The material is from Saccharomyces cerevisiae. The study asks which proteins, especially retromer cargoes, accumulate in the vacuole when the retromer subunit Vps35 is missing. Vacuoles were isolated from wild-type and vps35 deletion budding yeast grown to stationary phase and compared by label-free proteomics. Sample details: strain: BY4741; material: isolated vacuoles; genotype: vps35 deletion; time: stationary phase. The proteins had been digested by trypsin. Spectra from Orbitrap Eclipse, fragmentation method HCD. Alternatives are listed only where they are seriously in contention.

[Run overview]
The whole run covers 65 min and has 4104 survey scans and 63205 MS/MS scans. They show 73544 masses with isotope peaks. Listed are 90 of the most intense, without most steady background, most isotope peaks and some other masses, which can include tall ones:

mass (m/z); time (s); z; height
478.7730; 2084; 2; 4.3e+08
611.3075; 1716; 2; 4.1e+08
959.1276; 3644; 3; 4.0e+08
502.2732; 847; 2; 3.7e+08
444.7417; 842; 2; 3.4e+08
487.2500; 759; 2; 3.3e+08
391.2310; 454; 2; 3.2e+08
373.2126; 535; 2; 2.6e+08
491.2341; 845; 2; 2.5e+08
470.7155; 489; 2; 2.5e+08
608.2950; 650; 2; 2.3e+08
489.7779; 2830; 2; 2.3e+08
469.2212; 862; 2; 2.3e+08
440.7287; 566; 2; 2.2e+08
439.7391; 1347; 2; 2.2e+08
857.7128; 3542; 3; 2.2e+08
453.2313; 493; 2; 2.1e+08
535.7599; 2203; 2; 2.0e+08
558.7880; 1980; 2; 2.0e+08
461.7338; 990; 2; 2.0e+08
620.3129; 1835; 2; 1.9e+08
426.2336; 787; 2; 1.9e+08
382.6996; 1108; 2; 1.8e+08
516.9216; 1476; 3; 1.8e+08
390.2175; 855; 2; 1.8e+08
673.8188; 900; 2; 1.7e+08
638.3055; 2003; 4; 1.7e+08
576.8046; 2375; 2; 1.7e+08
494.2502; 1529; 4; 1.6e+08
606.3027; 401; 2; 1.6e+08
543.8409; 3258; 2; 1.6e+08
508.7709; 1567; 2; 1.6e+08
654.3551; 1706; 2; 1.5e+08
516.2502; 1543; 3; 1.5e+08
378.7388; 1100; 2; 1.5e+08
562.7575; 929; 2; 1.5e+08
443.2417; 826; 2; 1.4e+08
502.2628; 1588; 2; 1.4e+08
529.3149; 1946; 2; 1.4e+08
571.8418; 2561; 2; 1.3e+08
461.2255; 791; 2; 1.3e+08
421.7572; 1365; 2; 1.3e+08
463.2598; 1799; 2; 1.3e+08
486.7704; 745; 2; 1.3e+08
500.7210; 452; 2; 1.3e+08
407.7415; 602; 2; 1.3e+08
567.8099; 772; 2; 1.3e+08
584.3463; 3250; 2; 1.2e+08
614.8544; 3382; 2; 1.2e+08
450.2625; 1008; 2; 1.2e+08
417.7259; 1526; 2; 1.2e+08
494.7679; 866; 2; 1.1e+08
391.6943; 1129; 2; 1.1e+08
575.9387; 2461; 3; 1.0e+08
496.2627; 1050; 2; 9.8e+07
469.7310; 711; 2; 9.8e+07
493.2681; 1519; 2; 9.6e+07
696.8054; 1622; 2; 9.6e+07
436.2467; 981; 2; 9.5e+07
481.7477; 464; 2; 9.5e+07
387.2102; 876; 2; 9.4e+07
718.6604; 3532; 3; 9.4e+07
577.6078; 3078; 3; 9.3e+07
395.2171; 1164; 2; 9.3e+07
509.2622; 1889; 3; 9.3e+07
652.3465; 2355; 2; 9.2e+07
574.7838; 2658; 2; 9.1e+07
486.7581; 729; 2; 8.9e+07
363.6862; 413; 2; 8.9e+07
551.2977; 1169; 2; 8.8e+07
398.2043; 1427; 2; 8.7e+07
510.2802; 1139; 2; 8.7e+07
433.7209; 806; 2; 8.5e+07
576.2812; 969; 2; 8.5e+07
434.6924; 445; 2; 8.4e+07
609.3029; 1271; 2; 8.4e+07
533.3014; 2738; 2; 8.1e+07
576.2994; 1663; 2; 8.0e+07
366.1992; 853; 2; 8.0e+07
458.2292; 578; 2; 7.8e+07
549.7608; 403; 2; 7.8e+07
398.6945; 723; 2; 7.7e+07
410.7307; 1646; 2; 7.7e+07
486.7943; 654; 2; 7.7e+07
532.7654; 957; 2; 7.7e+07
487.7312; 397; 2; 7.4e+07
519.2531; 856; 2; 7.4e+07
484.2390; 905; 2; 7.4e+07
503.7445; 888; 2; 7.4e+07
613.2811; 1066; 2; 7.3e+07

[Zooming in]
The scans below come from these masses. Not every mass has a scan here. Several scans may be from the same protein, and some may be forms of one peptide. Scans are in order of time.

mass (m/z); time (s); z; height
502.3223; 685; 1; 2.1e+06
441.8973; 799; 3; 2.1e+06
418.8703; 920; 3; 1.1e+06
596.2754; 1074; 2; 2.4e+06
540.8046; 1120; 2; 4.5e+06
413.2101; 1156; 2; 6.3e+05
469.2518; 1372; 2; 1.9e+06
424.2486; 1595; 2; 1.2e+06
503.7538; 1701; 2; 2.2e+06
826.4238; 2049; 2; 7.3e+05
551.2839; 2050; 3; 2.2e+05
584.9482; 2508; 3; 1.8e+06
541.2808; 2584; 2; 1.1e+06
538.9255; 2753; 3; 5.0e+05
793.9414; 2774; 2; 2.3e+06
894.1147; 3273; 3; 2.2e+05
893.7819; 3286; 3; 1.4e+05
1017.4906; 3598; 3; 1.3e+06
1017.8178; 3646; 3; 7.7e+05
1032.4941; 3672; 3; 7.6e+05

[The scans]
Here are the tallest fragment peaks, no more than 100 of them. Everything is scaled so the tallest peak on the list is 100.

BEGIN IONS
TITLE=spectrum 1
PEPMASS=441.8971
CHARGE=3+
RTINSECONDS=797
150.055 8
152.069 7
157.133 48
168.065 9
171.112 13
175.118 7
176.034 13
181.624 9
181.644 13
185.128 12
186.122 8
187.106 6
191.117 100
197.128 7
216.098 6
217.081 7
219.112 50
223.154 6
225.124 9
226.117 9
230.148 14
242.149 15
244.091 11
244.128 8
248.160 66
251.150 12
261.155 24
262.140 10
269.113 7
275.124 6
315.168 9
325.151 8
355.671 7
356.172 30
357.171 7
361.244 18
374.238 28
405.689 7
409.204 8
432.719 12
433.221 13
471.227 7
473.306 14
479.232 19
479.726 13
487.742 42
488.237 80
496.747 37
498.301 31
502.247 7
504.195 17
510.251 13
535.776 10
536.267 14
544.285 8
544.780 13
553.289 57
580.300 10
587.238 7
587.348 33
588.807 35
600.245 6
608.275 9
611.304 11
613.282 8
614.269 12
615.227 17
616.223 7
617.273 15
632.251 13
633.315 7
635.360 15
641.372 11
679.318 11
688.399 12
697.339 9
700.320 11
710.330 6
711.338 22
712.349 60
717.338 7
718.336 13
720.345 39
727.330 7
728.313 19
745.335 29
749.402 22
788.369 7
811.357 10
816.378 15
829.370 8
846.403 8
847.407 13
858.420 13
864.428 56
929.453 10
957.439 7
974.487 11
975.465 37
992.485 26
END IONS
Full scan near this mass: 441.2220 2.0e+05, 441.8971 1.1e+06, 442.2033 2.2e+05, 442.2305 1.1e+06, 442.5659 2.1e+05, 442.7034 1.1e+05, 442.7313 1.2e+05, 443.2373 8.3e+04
Interpreted peaks: 191.117 [a_2] | 488.237 [y_8-NH3++] | 248.160 [y_2] | 553.289 [y_9++] | 864.428 [y_7] | 219.112 [b_2] | 157.133 [internal AI-CO] | 487.742 [y_8-H2O++] | 975.465 [y_8-NH3] | 496.747 [y_8++] | 588.807 [y_10++] | 498.301 [y_4] | 992.485 [y_8] | 749.402 [y_6] | 361.244 [y_3] | 504.195 [internal DNHH] | 242.149 [internal IQ] | 635.360 [y_5] | 230.148 [y_2-H2O] | 433.221 [y_7++ M+1] | 544.780 [y_9-NH3++] | 847.407 [y_7-NH3] | 432.719 [y_7++] | 251.150 [internal HI] | 185.128 [internal AI] | 244.091 [internal QD] | 544.285 [y_9-H2O++] | 502.247 [internal NHHI] | 216.098 [internal QD-CO] | 275.124 [internal HH] | 223.154 [internal HI-CO]
Sequence: FAIQDNHHITK (99%)

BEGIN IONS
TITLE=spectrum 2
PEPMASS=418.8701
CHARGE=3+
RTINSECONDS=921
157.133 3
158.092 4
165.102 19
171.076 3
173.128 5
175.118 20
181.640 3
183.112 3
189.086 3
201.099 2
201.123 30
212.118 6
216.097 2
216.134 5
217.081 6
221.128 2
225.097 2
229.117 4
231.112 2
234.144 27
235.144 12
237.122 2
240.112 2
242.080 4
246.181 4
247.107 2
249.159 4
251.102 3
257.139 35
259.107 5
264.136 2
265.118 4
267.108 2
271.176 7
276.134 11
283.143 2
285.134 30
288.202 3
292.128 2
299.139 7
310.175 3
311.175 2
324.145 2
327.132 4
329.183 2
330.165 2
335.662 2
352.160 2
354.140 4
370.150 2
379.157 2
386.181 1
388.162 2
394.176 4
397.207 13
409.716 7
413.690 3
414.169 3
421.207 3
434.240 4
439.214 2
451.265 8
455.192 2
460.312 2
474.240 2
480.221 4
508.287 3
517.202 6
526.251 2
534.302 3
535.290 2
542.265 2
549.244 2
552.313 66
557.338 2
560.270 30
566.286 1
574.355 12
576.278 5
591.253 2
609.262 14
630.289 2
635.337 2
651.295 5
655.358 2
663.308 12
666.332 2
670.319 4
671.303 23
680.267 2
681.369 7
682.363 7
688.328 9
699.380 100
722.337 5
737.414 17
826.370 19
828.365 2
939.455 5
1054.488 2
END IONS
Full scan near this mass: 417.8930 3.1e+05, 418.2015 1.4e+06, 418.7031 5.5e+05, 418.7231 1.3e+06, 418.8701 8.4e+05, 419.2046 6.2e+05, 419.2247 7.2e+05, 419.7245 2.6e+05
Interpreted peaks: 201.123 [b_2] | 826.370 [y_6] | 663.308 [y_5] | 173.128 [a_2] | 576.278 [y_4] | 939.455 [y_7] | 421.207 [y_3-H2O] | 310.175 [y_2] | 183.112 [b_2-H2O] | 413.690 [y_6++] | 1054.488 [y_8] | 439.214 [y_3]
Sequence: VTDIYSHEYK (90%)

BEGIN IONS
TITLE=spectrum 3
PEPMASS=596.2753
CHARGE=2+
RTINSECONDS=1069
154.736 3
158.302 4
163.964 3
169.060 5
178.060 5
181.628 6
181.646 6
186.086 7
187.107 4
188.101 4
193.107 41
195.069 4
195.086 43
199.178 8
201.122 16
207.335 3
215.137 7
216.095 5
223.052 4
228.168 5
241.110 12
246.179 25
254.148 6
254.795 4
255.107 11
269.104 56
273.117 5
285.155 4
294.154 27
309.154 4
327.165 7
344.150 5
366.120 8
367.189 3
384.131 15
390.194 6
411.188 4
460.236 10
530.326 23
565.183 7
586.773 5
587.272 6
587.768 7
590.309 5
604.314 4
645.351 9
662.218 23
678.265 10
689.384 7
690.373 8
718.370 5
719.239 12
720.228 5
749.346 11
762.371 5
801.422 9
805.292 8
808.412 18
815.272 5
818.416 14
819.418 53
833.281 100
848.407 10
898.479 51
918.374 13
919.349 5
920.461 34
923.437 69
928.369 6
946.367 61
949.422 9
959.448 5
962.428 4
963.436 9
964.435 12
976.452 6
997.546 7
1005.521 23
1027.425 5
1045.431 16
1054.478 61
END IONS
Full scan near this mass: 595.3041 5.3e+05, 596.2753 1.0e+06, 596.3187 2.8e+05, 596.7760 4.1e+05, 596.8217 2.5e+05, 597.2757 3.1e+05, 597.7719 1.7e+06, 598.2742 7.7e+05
Interpreted peaks: 833.281 [b_7] | 923.437 [y_8] | 1054.478 [y_9] | 946.367 [b_8] | 269.104 [b_2] | 246.179 [y_2] | 530.326 [y_5] | 662.218 [b_5] | 808.412 [y_7] | 1045.431 [b_9] | 384.131 [b_3] | 918.374 [a_8] | 719.239 [b_6] | 241.110 [a_2] | 645.351 [y_6] | 366.120 [b_3-H2O] | 805.292 [a_7] | 587.272 [precursor-H2O++] | 228.168 [y_2-H2O] | 1027.425 [b_9-H2O] | 815.272 [b_7-H2O] | 285.155 [internal GNI]
Sequence: HMDYDGNIVK (99%)

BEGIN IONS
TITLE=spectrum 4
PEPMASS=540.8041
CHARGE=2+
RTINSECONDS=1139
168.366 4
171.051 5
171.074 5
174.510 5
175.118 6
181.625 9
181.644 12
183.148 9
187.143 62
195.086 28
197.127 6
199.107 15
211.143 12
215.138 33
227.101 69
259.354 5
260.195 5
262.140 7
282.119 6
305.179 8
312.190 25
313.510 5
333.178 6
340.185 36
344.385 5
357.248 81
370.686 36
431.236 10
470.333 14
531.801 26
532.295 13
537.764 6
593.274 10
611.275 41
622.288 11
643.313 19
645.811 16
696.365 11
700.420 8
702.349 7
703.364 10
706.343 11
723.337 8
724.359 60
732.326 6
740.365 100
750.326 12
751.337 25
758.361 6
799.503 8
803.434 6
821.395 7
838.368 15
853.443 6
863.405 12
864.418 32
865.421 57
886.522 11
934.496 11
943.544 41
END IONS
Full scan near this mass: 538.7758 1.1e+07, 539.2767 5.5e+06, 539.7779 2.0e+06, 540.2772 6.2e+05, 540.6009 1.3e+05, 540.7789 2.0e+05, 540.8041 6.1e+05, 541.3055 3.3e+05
Interpreted peaks: 357.248 [y_3] | 724.359 [b_7] | 943.544 [y_9] | 611.275 [b_6] | 340.185 [internal EIP] | 195.086 [b_2] | 531.801 [precursor-H2O++] | 470.333 [y_4] | 532.295 [precursor-NH3++] | 696.365 [a_7] | 886.522 [y_8] | 706.343 [b_7-H2O] | 934.496 [b_9] | 700.420 [y_6] | 282.119 [b_3] | 260.195 [y_2]
Sequence: HGSVTEIPLK (99%)

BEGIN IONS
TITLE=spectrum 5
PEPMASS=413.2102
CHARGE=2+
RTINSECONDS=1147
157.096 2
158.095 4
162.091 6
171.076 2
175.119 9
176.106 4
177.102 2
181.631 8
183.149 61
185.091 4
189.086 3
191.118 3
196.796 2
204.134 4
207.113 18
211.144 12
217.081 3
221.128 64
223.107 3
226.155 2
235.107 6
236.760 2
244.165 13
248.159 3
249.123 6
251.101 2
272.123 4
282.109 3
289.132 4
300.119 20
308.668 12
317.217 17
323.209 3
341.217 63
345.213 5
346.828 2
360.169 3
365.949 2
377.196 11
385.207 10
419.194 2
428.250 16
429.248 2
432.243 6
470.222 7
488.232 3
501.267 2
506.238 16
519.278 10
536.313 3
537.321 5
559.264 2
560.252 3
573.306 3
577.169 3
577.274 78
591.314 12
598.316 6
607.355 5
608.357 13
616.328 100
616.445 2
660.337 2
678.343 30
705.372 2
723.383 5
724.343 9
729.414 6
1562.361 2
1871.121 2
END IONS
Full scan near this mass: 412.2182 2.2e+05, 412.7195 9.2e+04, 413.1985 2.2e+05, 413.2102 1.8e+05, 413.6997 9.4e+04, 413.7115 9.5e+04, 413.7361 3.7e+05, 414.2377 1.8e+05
Interpreted peaks: 341.217 [y_3] | 678.343 [y_6] | 207.113 [a_2] | 428.250 [y_4] | 244.165 [y_2] | 591.314 [y_5] | 235.107 [b_2] | 323.209 [y_3-H2O] | 573.306 [y_5-H2O] | 660.337 [y_6-H2O] | 226.155 [y_2-H2O]
Sequence: FSYSPPK (99%)

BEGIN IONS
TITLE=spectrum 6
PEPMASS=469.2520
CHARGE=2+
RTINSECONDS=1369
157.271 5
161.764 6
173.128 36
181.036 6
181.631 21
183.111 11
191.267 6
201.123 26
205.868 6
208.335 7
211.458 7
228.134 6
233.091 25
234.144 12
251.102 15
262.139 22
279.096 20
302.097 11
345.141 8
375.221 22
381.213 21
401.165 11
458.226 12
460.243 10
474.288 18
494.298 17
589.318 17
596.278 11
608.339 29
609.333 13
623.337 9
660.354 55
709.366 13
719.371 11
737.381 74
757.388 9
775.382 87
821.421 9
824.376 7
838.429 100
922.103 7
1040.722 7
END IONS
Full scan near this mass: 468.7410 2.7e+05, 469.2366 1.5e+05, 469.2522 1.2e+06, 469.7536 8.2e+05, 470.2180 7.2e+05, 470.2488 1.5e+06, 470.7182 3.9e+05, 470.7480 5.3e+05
Interpreted peaks: 838.429 [y_7] | 737.381 [y_6] | 173.128 [a_2] | 608.339 [y_5] | 201.123 [b_2] | 381.213 [y_3] | 494.298 [y_4] | 458.226 [internal TENL] | 234.144 [y_2] | 183.111 [b_2-H2O] | 719.371 [y_6-H2O] | 460.243 [precursor-H2O++] | 345.141 [internal TEN] | 228.134 [internal NL]
Sequence: VTENLFSK (99%)

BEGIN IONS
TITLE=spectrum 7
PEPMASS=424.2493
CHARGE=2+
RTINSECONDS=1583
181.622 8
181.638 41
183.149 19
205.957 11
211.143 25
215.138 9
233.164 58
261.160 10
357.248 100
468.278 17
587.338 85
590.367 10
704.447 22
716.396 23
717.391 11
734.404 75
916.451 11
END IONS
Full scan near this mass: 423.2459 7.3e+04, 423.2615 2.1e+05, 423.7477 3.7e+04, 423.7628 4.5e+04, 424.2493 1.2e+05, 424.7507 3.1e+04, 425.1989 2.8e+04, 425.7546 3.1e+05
Interpreted peaks: 357.248 [y_3] | 587.338 [y_5] | 734.404 [y_6] | 233.164 [a_2] | 211.143 [internal PI] | 716.396 [y_6-H2O] | 183.149 [internal PI-CO] | 468.278 [y_4-H2O] | 717.391 [y_6-NH3] | 261.160 [b_2]
Sequence: LFTEPIK (95%)

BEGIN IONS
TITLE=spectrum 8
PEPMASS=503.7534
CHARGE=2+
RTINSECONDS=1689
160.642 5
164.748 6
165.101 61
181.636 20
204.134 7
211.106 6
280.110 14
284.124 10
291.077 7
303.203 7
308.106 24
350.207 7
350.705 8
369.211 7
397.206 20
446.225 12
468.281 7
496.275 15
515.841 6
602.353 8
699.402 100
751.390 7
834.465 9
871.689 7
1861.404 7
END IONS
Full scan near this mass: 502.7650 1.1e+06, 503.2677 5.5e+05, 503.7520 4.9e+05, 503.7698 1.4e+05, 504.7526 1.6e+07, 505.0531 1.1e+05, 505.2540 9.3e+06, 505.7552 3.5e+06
Interpreted peaks: 699.402 [y_7] | 308.106 [b_2] | 397.206 [internal PGEI] | 496.275 [internal PGEIV] | 280.110 [a_2] | 284.124 [internal PGE] | 602.353 [y_6] | 303.203 [y_3] | 204.134 [y_2] | 350.207 [y_7++]
Sequence: FC[Carbamidomethyl]PGEIVGK (99%)

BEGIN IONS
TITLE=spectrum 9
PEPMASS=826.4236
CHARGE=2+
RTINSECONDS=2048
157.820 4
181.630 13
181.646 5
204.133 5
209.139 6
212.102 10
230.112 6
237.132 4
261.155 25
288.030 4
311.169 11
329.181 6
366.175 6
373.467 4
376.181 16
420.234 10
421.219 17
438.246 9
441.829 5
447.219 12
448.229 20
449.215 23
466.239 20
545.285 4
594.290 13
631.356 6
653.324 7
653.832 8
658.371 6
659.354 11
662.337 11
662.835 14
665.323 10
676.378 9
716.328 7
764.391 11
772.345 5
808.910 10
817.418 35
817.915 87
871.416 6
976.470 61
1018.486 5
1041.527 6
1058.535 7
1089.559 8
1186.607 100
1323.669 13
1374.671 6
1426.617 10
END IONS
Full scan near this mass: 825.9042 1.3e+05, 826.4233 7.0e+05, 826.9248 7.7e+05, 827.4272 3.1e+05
Interpreted peaks: 1186.607 [y_12] | 817.915 [precursor-NH3++] | 976.470 [y_10] | 817.418 [precursor-H2O++] | 261.155 [y_3] | 449.215 [b_4-NH3] | 448.229 [b_4-H2O] | 466.239 [b_4] | 376.181 [y_4] | 662.835 [y_13++ M+1] | 594.290 [y_6] | 1323.669 [y_13] | 447.219 [y_5] | 311.169 [b_3-H2O] | 659.354 [b_6-NH3] | 662.337 [y_13++] | 764.391 [y_8] | 665.323 [y_7] | 212.102 [b_2-H2O] | 676.378 [b_6] | 438.246 [a_4] | 1089.559 [y_11] | 653.324 [y_13-H2O++] | 230.112 [b_2] | 209.139 [internal VH-CO] | 1041.527 [b_10-NH3] | 329.181 [b_3] | 1374.671 [b_13-NH3] | 658.371 [b_6-H2O] | 204.133 [y_2] | 545.285 [y_11++] | 237.132 [internal VH]
Sequence: QTVHPIPDVAFADGGK (99%)

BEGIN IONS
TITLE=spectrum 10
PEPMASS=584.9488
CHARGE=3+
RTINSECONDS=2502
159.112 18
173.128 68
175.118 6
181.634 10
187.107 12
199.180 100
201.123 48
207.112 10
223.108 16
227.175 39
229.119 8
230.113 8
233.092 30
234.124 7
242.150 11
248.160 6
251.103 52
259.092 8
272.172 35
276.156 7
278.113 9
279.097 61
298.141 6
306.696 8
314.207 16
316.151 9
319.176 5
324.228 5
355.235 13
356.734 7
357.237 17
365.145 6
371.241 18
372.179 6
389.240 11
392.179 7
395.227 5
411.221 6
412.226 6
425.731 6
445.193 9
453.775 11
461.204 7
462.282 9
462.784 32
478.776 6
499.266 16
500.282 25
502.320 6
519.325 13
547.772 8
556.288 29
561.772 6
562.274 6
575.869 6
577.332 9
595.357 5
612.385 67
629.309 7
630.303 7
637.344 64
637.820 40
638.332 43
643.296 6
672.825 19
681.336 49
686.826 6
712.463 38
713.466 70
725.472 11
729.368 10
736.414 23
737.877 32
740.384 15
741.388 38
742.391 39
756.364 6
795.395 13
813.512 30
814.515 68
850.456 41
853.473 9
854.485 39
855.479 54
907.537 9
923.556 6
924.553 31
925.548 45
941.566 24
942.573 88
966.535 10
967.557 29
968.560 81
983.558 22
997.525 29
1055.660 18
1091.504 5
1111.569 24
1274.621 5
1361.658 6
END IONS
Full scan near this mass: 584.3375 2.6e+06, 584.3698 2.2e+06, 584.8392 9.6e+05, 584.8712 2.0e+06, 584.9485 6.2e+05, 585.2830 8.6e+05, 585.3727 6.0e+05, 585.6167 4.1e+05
Interpreted peaks: 637.344 [y_5] | 279.097 [b_2] | 251.103 [a_2] | 681.336 [y_11++] | 850.456 [y_7] | 637.820 [y_10++] | 272.172 [y_2] | 737.877 [y_12++] | 997.525 [y_8] | 556.288 [y_9++] | 500.282 [y_4] | 1111.569 [y_9] | 736.414 [y_6] | 672.825 [y_11-NH3++] | 371.241 [y_3] | 499.266 [y_8++] | 795.395 [y_13++] | 729.368 [y_12-NH3++] | 316.151 [internal DLS] | 547.772 [y_9-NH3++] | 392.179 [b_3] | 629.309 [y_10-NH3++] | 461.204 [b_4-H2O] | 365.145 [internal SYN] | 425.731 [y_7++] | 175.118 [y_1] | 1361.658 [y_11] | 298.141 [internal DLS-H2O] | 319.176 [y_5++] | 1274.621 [y_10]
Sequence: YDLSYNFNVHEVPR (99%)

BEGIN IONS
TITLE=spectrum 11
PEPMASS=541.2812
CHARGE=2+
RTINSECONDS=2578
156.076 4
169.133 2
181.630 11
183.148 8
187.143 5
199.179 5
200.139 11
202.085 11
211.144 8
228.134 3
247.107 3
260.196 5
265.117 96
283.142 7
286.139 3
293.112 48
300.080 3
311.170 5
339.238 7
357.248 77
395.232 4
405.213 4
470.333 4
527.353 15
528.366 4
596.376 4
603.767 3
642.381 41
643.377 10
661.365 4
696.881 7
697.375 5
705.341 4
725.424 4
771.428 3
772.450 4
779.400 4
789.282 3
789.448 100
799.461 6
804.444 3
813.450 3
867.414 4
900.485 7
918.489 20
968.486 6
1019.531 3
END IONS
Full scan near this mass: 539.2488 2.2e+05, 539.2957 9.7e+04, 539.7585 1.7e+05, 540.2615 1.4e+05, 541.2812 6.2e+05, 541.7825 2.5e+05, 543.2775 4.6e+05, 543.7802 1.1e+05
Interpreted peaks: 789.448 [y_7] | 265.117 [a_2] | 357.248 [y_3] | 293.112 [b_2] | 642.381 [y_6] | 918.489 [y_8] | 527.353 [y_5] | 183.148 [internal IP-CO] | 211.144 [internal IP] | 900.485 [y_8-H2O] | 339.238 [y_3-H2O] | 260.196 [y_2] | 470.333 [y_4] | 395.232 [y_7++] | 286.139 [internal N[Deamidated]GI]
Sequence: YEFN[Deamidated]GIPLK (99%)

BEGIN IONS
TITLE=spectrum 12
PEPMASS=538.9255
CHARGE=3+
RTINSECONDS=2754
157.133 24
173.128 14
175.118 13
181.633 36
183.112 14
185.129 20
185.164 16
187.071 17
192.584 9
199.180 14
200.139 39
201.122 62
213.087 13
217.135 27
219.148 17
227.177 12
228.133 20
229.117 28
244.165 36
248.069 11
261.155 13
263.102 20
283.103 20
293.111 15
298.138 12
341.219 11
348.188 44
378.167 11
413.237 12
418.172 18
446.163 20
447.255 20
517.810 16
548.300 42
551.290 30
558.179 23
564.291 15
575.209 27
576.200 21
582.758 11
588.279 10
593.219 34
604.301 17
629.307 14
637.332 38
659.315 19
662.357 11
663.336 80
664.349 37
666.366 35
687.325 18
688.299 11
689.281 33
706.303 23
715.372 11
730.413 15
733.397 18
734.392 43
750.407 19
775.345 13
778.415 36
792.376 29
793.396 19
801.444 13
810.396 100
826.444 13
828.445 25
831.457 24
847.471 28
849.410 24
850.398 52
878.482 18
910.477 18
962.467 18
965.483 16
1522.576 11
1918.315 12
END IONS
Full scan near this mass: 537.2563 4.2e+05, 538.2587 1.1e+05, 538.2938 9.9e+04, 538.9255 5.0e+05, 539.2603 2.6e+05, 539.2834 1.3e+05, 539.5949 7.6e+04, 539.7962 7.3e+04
Interpreted peaks: 810.396 [y_7] | 663.336 [y_6] | 348.188 [y_3] | 548.300 [y_5] | 593.219 [b_5] | 689.281 [b_6-NH3] | 575.209 [b_5-H2O] | 706.303 [b_6] | 447.255 [y_4] | 283.103 [b_3-H2O] | 446.163 [b_4-H2O] | 187.071 [b_2] | 261.155 [y_2] | 688.299 [b_6-H2O]
Sequence: EGNYEIVFDTVSNK (99%)

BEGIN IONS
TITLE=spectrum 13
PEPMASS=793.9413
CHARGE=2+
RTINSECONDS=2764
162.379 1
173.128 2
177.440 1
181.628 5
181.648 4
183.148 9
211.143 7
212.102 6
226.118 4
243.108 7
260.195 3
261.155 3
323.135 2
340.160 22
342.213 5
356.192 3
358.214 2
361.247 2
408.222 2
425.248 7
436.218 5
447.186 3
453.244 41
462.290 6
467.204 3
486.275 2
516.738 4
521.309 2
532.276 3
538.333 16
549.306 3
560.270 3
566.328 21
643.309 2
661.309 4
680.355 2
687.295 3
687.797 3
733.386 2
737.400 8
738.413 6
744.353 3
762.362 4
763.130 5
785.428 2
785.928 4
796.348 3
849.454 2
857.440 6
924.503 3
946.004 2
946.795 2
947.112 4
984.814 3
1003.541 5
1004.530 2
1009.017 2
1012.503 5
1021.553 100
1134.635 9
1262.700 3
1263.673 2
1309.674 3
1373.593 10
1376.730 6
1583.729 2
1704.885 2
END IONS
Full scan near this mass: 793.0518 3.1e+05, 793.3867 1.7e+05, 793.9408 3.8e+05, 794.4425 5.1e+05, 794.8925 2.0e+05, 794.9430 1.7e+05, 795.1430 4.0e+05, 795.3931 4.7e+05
Interpreted peaks: 1021.553 [y_9] | 453.244 [b_4] | 340.160 [internal PNQ] | 566.328 [b_5] | 538.333 [a_5] | 183.148 [a_2] | 1134.635 [y_10] | 737.400 [y_13++] | 211.143 [b_2] | 425.248 [a_4] | 243.108 [internal NQ] | 462.290 [y_4] | 212.102 [internal PN] | 1376.730 [y_12] | 1003.541 [y_9-H2O] | 436.218 [b_4-NH3] | 1012.503 [b_9] | 785.928 [precursor-NH3++ M+1] | 560.270 [internal PGEYI] | 924.503 [y_8] | 447.186 [internal PGEY] | 356.192 [internal NQI] | 549.306 [b_5-NH3] | 1262.700 [y_11] | 1309.674 [b_12-H2O] | 260.195 [y_2] | 785.428 [precursor-NH3++] | 1004.530 [y_9-NH3] | 849.454 [b_8] | 680.355 [y_12-NH3++] | 361.247 [y_3]
Sequence: LPNQIPGEYITTIK (99%)

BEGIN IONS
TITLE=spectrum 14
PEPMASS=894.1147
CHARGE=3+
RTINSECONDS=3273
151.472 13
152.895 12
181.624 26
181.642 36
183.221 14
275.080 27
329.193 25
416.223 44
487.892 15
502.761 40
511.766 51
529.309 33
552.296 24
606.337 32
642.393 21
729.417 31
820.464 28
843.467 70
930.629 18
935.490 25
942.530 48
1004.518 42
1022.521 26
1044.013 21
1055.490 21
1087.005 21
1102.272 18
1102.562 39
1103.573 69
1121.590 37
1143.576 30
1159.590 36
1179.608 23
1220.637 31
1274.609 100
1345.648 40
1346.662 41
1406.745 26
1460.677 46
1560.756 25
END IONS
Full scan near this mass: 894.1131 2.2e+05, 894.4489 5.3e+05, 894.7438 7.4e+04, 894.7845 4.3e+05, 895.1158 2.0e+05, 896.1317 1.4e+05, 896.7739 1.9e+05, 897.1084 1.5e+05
Interpreted peaks: 1274.609 [y_12] | 843.467 [y_8] | 1103.573 [b_11-H2O] | 511.766 [b_10++] | 942.530 [y_9] | 1460.677 [y_14] | 416.223 [y_4] | 1004.518 [b_10-H2O] | 1346.662 [y_13 M+1] | 1345.648 [y_13] | 502.761 [b_10-H2O++] | 1102.562 [y_10] | 1121.590 [b_11] | 1159.590 [y_11] | 529.309 [y_5] | 606.337 [b_6] | 729.417 [y_7] | 820.464 [b_8] | 1022.521 [b_10] | 1560.756 [b_16-H2O] | 935.490 [b_9] | 329.193 [y_3] | 552.296 [b_11-H2O++] | 642.393 [y_6]
Sequence: LGNHAITIDSVVDAN[Deamidated]GC[Carbamidomethyl]VNSLISGPR (99%)

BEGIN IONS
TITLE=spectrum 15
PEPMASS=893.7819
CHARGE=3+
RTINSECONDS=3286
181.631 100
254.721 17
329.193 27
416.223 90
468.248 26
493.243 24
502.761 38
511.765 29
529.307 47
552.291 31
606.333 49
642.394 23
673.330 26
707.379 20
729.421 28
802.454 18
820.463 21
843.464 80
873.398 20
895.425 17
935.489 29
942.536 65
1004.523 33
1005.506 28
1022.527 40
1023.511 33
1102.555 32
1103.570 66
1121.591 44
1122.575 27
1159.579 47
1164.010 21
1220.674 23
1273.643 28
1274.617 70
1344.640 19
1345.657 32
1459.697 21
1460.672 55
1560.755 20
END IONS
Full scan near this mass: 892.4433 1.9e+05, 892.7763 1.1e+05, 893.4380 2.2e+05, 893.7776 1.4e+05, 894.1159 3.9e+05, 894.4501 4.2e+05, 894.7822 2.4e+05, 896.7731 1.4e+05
Compared with scan 14, this peptide measures about 1.00 Da lighter. Recurring here: that scan's y_4, y_5, y_6, y_7, y_8, y_9, y_10 and y_11. Moved by the same mass: that scan's y_14 to 1459.697.
Interpreted peaks: 416.223 [y_4] | 843.464 [y_8] | 1274.617 [y_25-H2O++] | 1103.570 [b_11-H2O] | 942.536 [y_9] | 606.333 [b_6] | 529.307 [y_5] | 1159.579 [y_11] | 1121.591 [b_11] | 1022.527 [b_10] | 502.761 [b_10-H2O++] | 1004.523 [b_10-H2O] | 1102.555 [y_10] | 552.291 [b_11-H2O++] | 511.765 [b_10++] | 935.489 [b_9] | 729.421 [y_7] | 1273.643 [y_12] | 1005.506 [b_10-NH3] | 329.193 [y_3] | 468.248 [b_9++] | 493.243 [b_5] | 642.394 [y_6] | 1220.674 [b_12] | 1459.697 [y_14] | 820.463 [b_8] | 707.379 [b_7] | 1560.755 [b_16-NH3] | 802.454 [b_8-H2O]
Sequence: LGNHAITIDSVVDANGC[Carbamidomethyl]VNSLISGPR (90%)

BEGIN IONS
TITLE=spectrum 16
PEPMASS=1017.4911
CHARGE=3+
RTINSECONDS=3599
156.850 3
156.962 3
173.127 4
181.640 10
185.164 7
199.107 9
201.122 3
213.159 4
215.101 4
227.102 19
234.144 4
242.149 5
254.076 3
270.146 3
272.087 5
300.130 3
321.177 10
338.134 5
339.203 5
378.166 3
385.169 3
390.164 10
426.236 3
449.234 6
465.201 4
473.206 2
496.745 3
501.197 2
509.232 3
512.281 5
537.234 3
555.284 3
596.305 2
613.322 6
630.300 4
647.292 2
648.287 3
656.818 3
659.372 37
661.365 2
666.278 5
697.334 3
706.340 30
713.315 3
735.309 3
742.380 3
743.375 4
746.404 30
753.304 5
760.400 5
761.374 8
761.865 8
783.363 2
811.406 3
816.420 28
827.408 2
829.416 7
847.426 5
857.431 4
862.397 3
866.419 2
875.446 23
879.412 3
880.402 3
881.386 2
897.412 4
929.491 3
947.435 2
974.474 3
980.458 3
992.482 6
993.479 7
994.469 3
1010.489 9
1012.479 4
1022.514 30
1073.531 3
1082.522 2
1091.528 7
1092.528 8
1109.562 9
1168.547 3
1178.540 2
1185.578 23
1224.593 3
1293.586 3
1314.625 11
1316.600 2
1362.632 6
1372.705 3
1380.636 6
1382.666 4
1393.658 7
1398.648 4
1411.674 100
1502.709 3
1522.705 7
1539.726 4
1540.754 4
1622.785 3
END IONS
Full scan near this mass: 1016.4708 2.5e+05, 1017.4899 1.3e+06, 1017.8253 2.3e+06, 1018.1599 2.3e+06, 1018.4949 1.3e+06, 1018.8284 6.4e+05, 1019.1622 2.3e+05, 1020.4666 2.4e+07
Interpreted peaks: 1411.674 [y_12] | 659.372 [y_6] | 706.340 [y_12++] | 1022.514 [y_9] | 746.404 [y_7] | 1185.578 [y_10] | 875.446 [y_8] | 227.102 [internal PE] | 1314.625 [y_11] | 321.177 [y_3] | 390.164 [internal PEY] | 199.107 [internal PE-CO] | 1109.562 [b_10] | 1010.489 [b_9] | 1092.528 [b_10-NH3] | 761.374 [y_13-H2O++] | 761.865 [y_13-NH3++] | 829.416 [b_8-H2O] | 1522.705 [y_13-NH3] | 993.479 [b_9-NH3] | 185.164 [a_2] | 1393.658 [y_12-H2O] | 613.322 [b_6] | 1380.636 [b_13-H2O] | 1362.632 [y_24++] | 992.482 [b_9-H2O] | 449.234 [y_4] | 339.203 [internal LQP] | 242.149 [internal LQ] | 753.304 [internal PEYFES] | 666.278 [internal PEYFE] | 512.281 [b_5] | 847.426 [b_8] | 760.400 [b_7] | 857.431 [y_8-H2O] | 173.127 [internal SL-CO] | 1398.648 [b_13] | 234.144 [y_2] | 1539.726 [y_13] | 1012.479 [y_18-NH3++] | 213.159 [b_2] | 215.101 [internal VD] | 465.201 [internal SYVD] | 743.375 [b_7-NH3] | 1224.593 [b_11] | 378.166 [internal YVD] | 537.234 [internal PEYF] | 426.236 [internal SLQP] | 742.380 [b_7-H2O] | 1622.785 [b_15-NH3] | 300.130 [internal NGQ] | 1168.547 [y_10-NH3] | 201.122 [internal SL] | 697.334 [y_12-H2O++] | 596.305 [b_6-NH3]
Sequence: IVNGQTFSYVDSSLQPEYFESPLQSSK (99%)

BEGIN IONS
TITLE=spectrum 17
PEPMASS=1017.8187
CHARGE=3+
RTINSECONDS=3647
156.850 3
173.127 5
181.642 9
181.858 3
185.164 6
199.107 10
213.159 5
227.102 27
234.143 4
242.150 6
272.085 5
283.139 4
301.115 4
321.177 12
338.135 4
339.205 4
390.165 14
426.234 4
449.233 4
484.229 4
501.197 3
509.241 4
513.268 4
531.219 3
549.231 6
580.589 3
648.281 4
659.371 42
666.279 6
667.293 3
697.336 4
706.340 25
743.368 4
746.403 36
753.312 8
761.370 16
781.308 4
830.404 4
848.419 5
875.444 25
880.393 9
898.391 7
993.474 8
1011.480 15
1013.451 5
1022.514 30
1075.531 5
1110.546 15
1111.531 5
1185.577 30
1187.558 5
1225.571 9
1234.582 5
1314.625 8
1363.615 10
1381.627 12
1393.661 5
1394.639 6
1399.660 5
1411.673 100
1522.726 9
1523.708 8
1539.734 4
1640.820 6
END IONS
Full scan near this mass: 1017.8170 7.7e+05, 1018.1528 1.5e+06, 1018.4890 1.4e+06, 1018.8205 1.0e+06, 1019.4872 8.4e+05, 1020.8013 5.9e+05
Against scan 16, this peptide measures about 0.98 Da heavier. Shared peaks include that scan's y_7, y_8, y_9, y_10, y_11, y_12, y_12++ and y_13. Moved by the same mass: scan 16's b_5 to 513.268, b_8 to 848.419, b_9 to 1011.480, b_10 to 1110.546, b_11 to 1225.571.
Interpreted peaks: 1411.673 [y_12] | 659.371 [y_6] | 746.403 [y_7] | 1185.577 [y_10] | 1022.514 [y_9] | 227.102 [internal PE] | 875.444 [y_8] | 706.340 [y_12++] | 1011.480 [b_9] | 1110.546 [b_10] | 390.165 [internal PEY] | 1381.627 [b_13-H2O] | 321.177 [y_3] | 199.107 [internal PE-CO] | 1225.571 [b_11] | 993.474 [b_9-H2O] | 1314.625 [y_11] | 753.312 [internal PEYFES] | 666.279 [internal PEYFE] | 1394.639 [y_12-NH3] | 242.150 [internal LQ] | 185.164 [a_2] | 1393.661 [y_12-H2O] | 213.159 [b_2] | 848.419 [b_8] | 697.336 [y_12-H2O++] | 513.268 [b_5] | 426.234 [internal SLQP] | 1539.734 [y_13] | 743.368 [b_7-H2O] | 301.115 [internal N[Deamidated]GQ] | 449.233 [y_4] | 234.143 [y_2] | 830.404 [b_8-H2O]
Sequence: IVN[Deamidated]GQTFSYVDSSLQPEYFESPLQSSK (90%); else IVNGQ[Deamidated]TFSYVDSSLQPEYFESPLQSSK (5%)
Same sequence; the site is what is uncertain.

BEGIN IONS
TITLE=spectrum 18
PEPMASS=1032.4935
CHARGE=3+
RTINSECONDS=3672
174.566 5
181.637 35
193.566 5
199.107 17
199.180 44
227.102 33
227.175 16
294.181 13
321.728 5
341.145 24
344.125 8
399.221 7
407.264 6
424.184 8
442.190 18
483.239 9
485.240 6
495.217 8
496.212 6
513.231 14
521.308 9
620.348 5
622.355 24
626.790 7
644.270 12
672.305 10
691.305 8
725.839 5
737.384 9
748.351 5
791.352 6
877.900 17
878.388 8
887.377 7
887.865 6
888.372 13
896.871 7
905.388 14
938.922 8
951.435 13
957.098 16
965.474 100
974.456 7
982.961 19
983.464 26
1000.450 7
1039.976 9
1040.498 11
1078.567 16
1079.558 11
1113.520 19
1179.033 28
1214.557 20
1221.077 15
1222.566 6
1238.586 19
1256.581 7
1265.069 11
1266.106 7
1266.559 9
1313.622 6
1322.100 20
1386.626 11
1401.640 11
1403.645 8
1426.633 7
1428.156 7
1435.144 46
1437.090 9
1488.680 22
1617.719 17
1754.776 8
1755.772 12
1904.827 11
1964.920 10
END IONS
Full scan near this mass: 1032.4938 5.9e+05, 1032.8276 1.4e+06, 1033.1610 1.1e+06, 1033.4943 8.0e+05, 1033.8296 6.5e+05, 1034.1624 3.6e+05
Interpreted peaks: 965.474 [y_8] | 1435.144 [y_24++] | 199.180 [a_2] | 227.102 [internal PE] | 1179.033 [y_19++] | 983.464 [y_16++ M+1] | 341.145 [internal PEN] | 622.355 [y_5] | 1488.680 [y_12] | 1214.557 [y_20++] | 1322.100 [y_22++] | 1238.586 [y_10] | 1113.520 [y_18++] | 982.961 [y_16++] | 442.190 [internal PENT] | 199.107 [internal PE-CO] | 1617.719 [y_13] | 877.900 [y_14++] | 1078.567 [y_9] | 227.175 [b_2] | 957.098 [y_24+++] | 513.231 [internal PENTA] | 294.181 [y_2] | 644.270 [internal PENTAM] | 1755.772 [y_14 M+1] | 1386.626 [y_23++] | 1265.069 [y_21++] | 1401.640 [y_11] | 672.305 [internal PMDTNL] | 1964.920 [y_16] | 1039.976 [y_17++] | 483.239 [y_8++] | 521.308 [y_4] | 737.384 [y_6] | 1754.776 [y_14] | 344.125 [internal PMD] | 1000.450 [b_17-H2O++] | 974.456 [y_16-NH3++] | 1426.633 [y_24-NH3++] | 1256.581 [y_21-NH3++] | 407.264 [y_3]
Sequence: ILPENTAMFNPLHESYC[Carbamidomethyl]LPMDTNLFK (99%)

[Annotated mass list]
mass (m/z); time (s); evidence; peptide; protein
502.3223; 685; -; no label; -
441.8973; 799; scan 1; FAIQDNHHITK; POM152
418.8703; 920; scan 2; VTDIYSHEYK; POM152
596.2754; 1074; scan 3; HMDYDGNIVK; POM152
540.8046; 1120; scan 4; HGSVTEIPLK; POM152
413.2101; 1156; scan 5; FSYSPPK; POM152
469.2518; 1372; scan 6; VTENLFSK; POM152
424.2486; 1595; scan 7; LFTEPIK; POM152
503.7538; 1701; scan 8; FC[Carbamidomethyl]PGEIVGK; POM152
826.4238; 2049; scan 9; QTVHPIPDVAFADGGK; POM152
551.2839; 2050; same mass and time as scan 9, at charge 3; QTVHPIPDVAFADGGK; POM152
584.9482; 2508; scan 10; YDLSYNFNVHEVPR; POM152
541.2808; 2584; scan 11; YEFN[Deamidated]GIPLK; POM152
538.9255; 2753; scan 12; EGNYEIVFDTVSNK; POM152
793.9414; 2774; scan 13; LPNQIPGEYITTIK; POM152
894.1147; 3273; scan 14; LGNHAITIDSVVDAN[Deamidated]GC[Carbamidomethyl]VNSLISGPR; POM152
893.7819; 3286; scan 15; LGNHAITIDSVVDANGC[Carbamidomethyl]VNSLISGPR; POM152
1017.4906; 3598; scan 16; IVNGQTFSYVDSSLQPEYFESPLQSSK; POM152
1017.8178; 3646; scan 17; IVN[Deamidated]GQTFSYVDSSLQPEYFESPLQSSK (site uncertain); POM152
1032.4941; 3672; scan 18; ILPENTAMFNPLHESYC[Carbamidomethyl]LPMDTNLFK; POM152

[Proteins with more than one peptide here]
- Scans 1, 2, 3, 4, 5, 6, 7, 8, 9, 10, 11, 12, 13, 14, 15, 16, 17 and 18: 16 peptides of Nucleoporin POM152 (POM152, P39685). These scans cover residues 244-269, 416-442, 505-518, 596-604, 677-704, 839-848, 861-870, 923-941, 991-1004, 1029-1044, 1111-1136, 1178-1186 and 1299-1308 of its 1337 residues.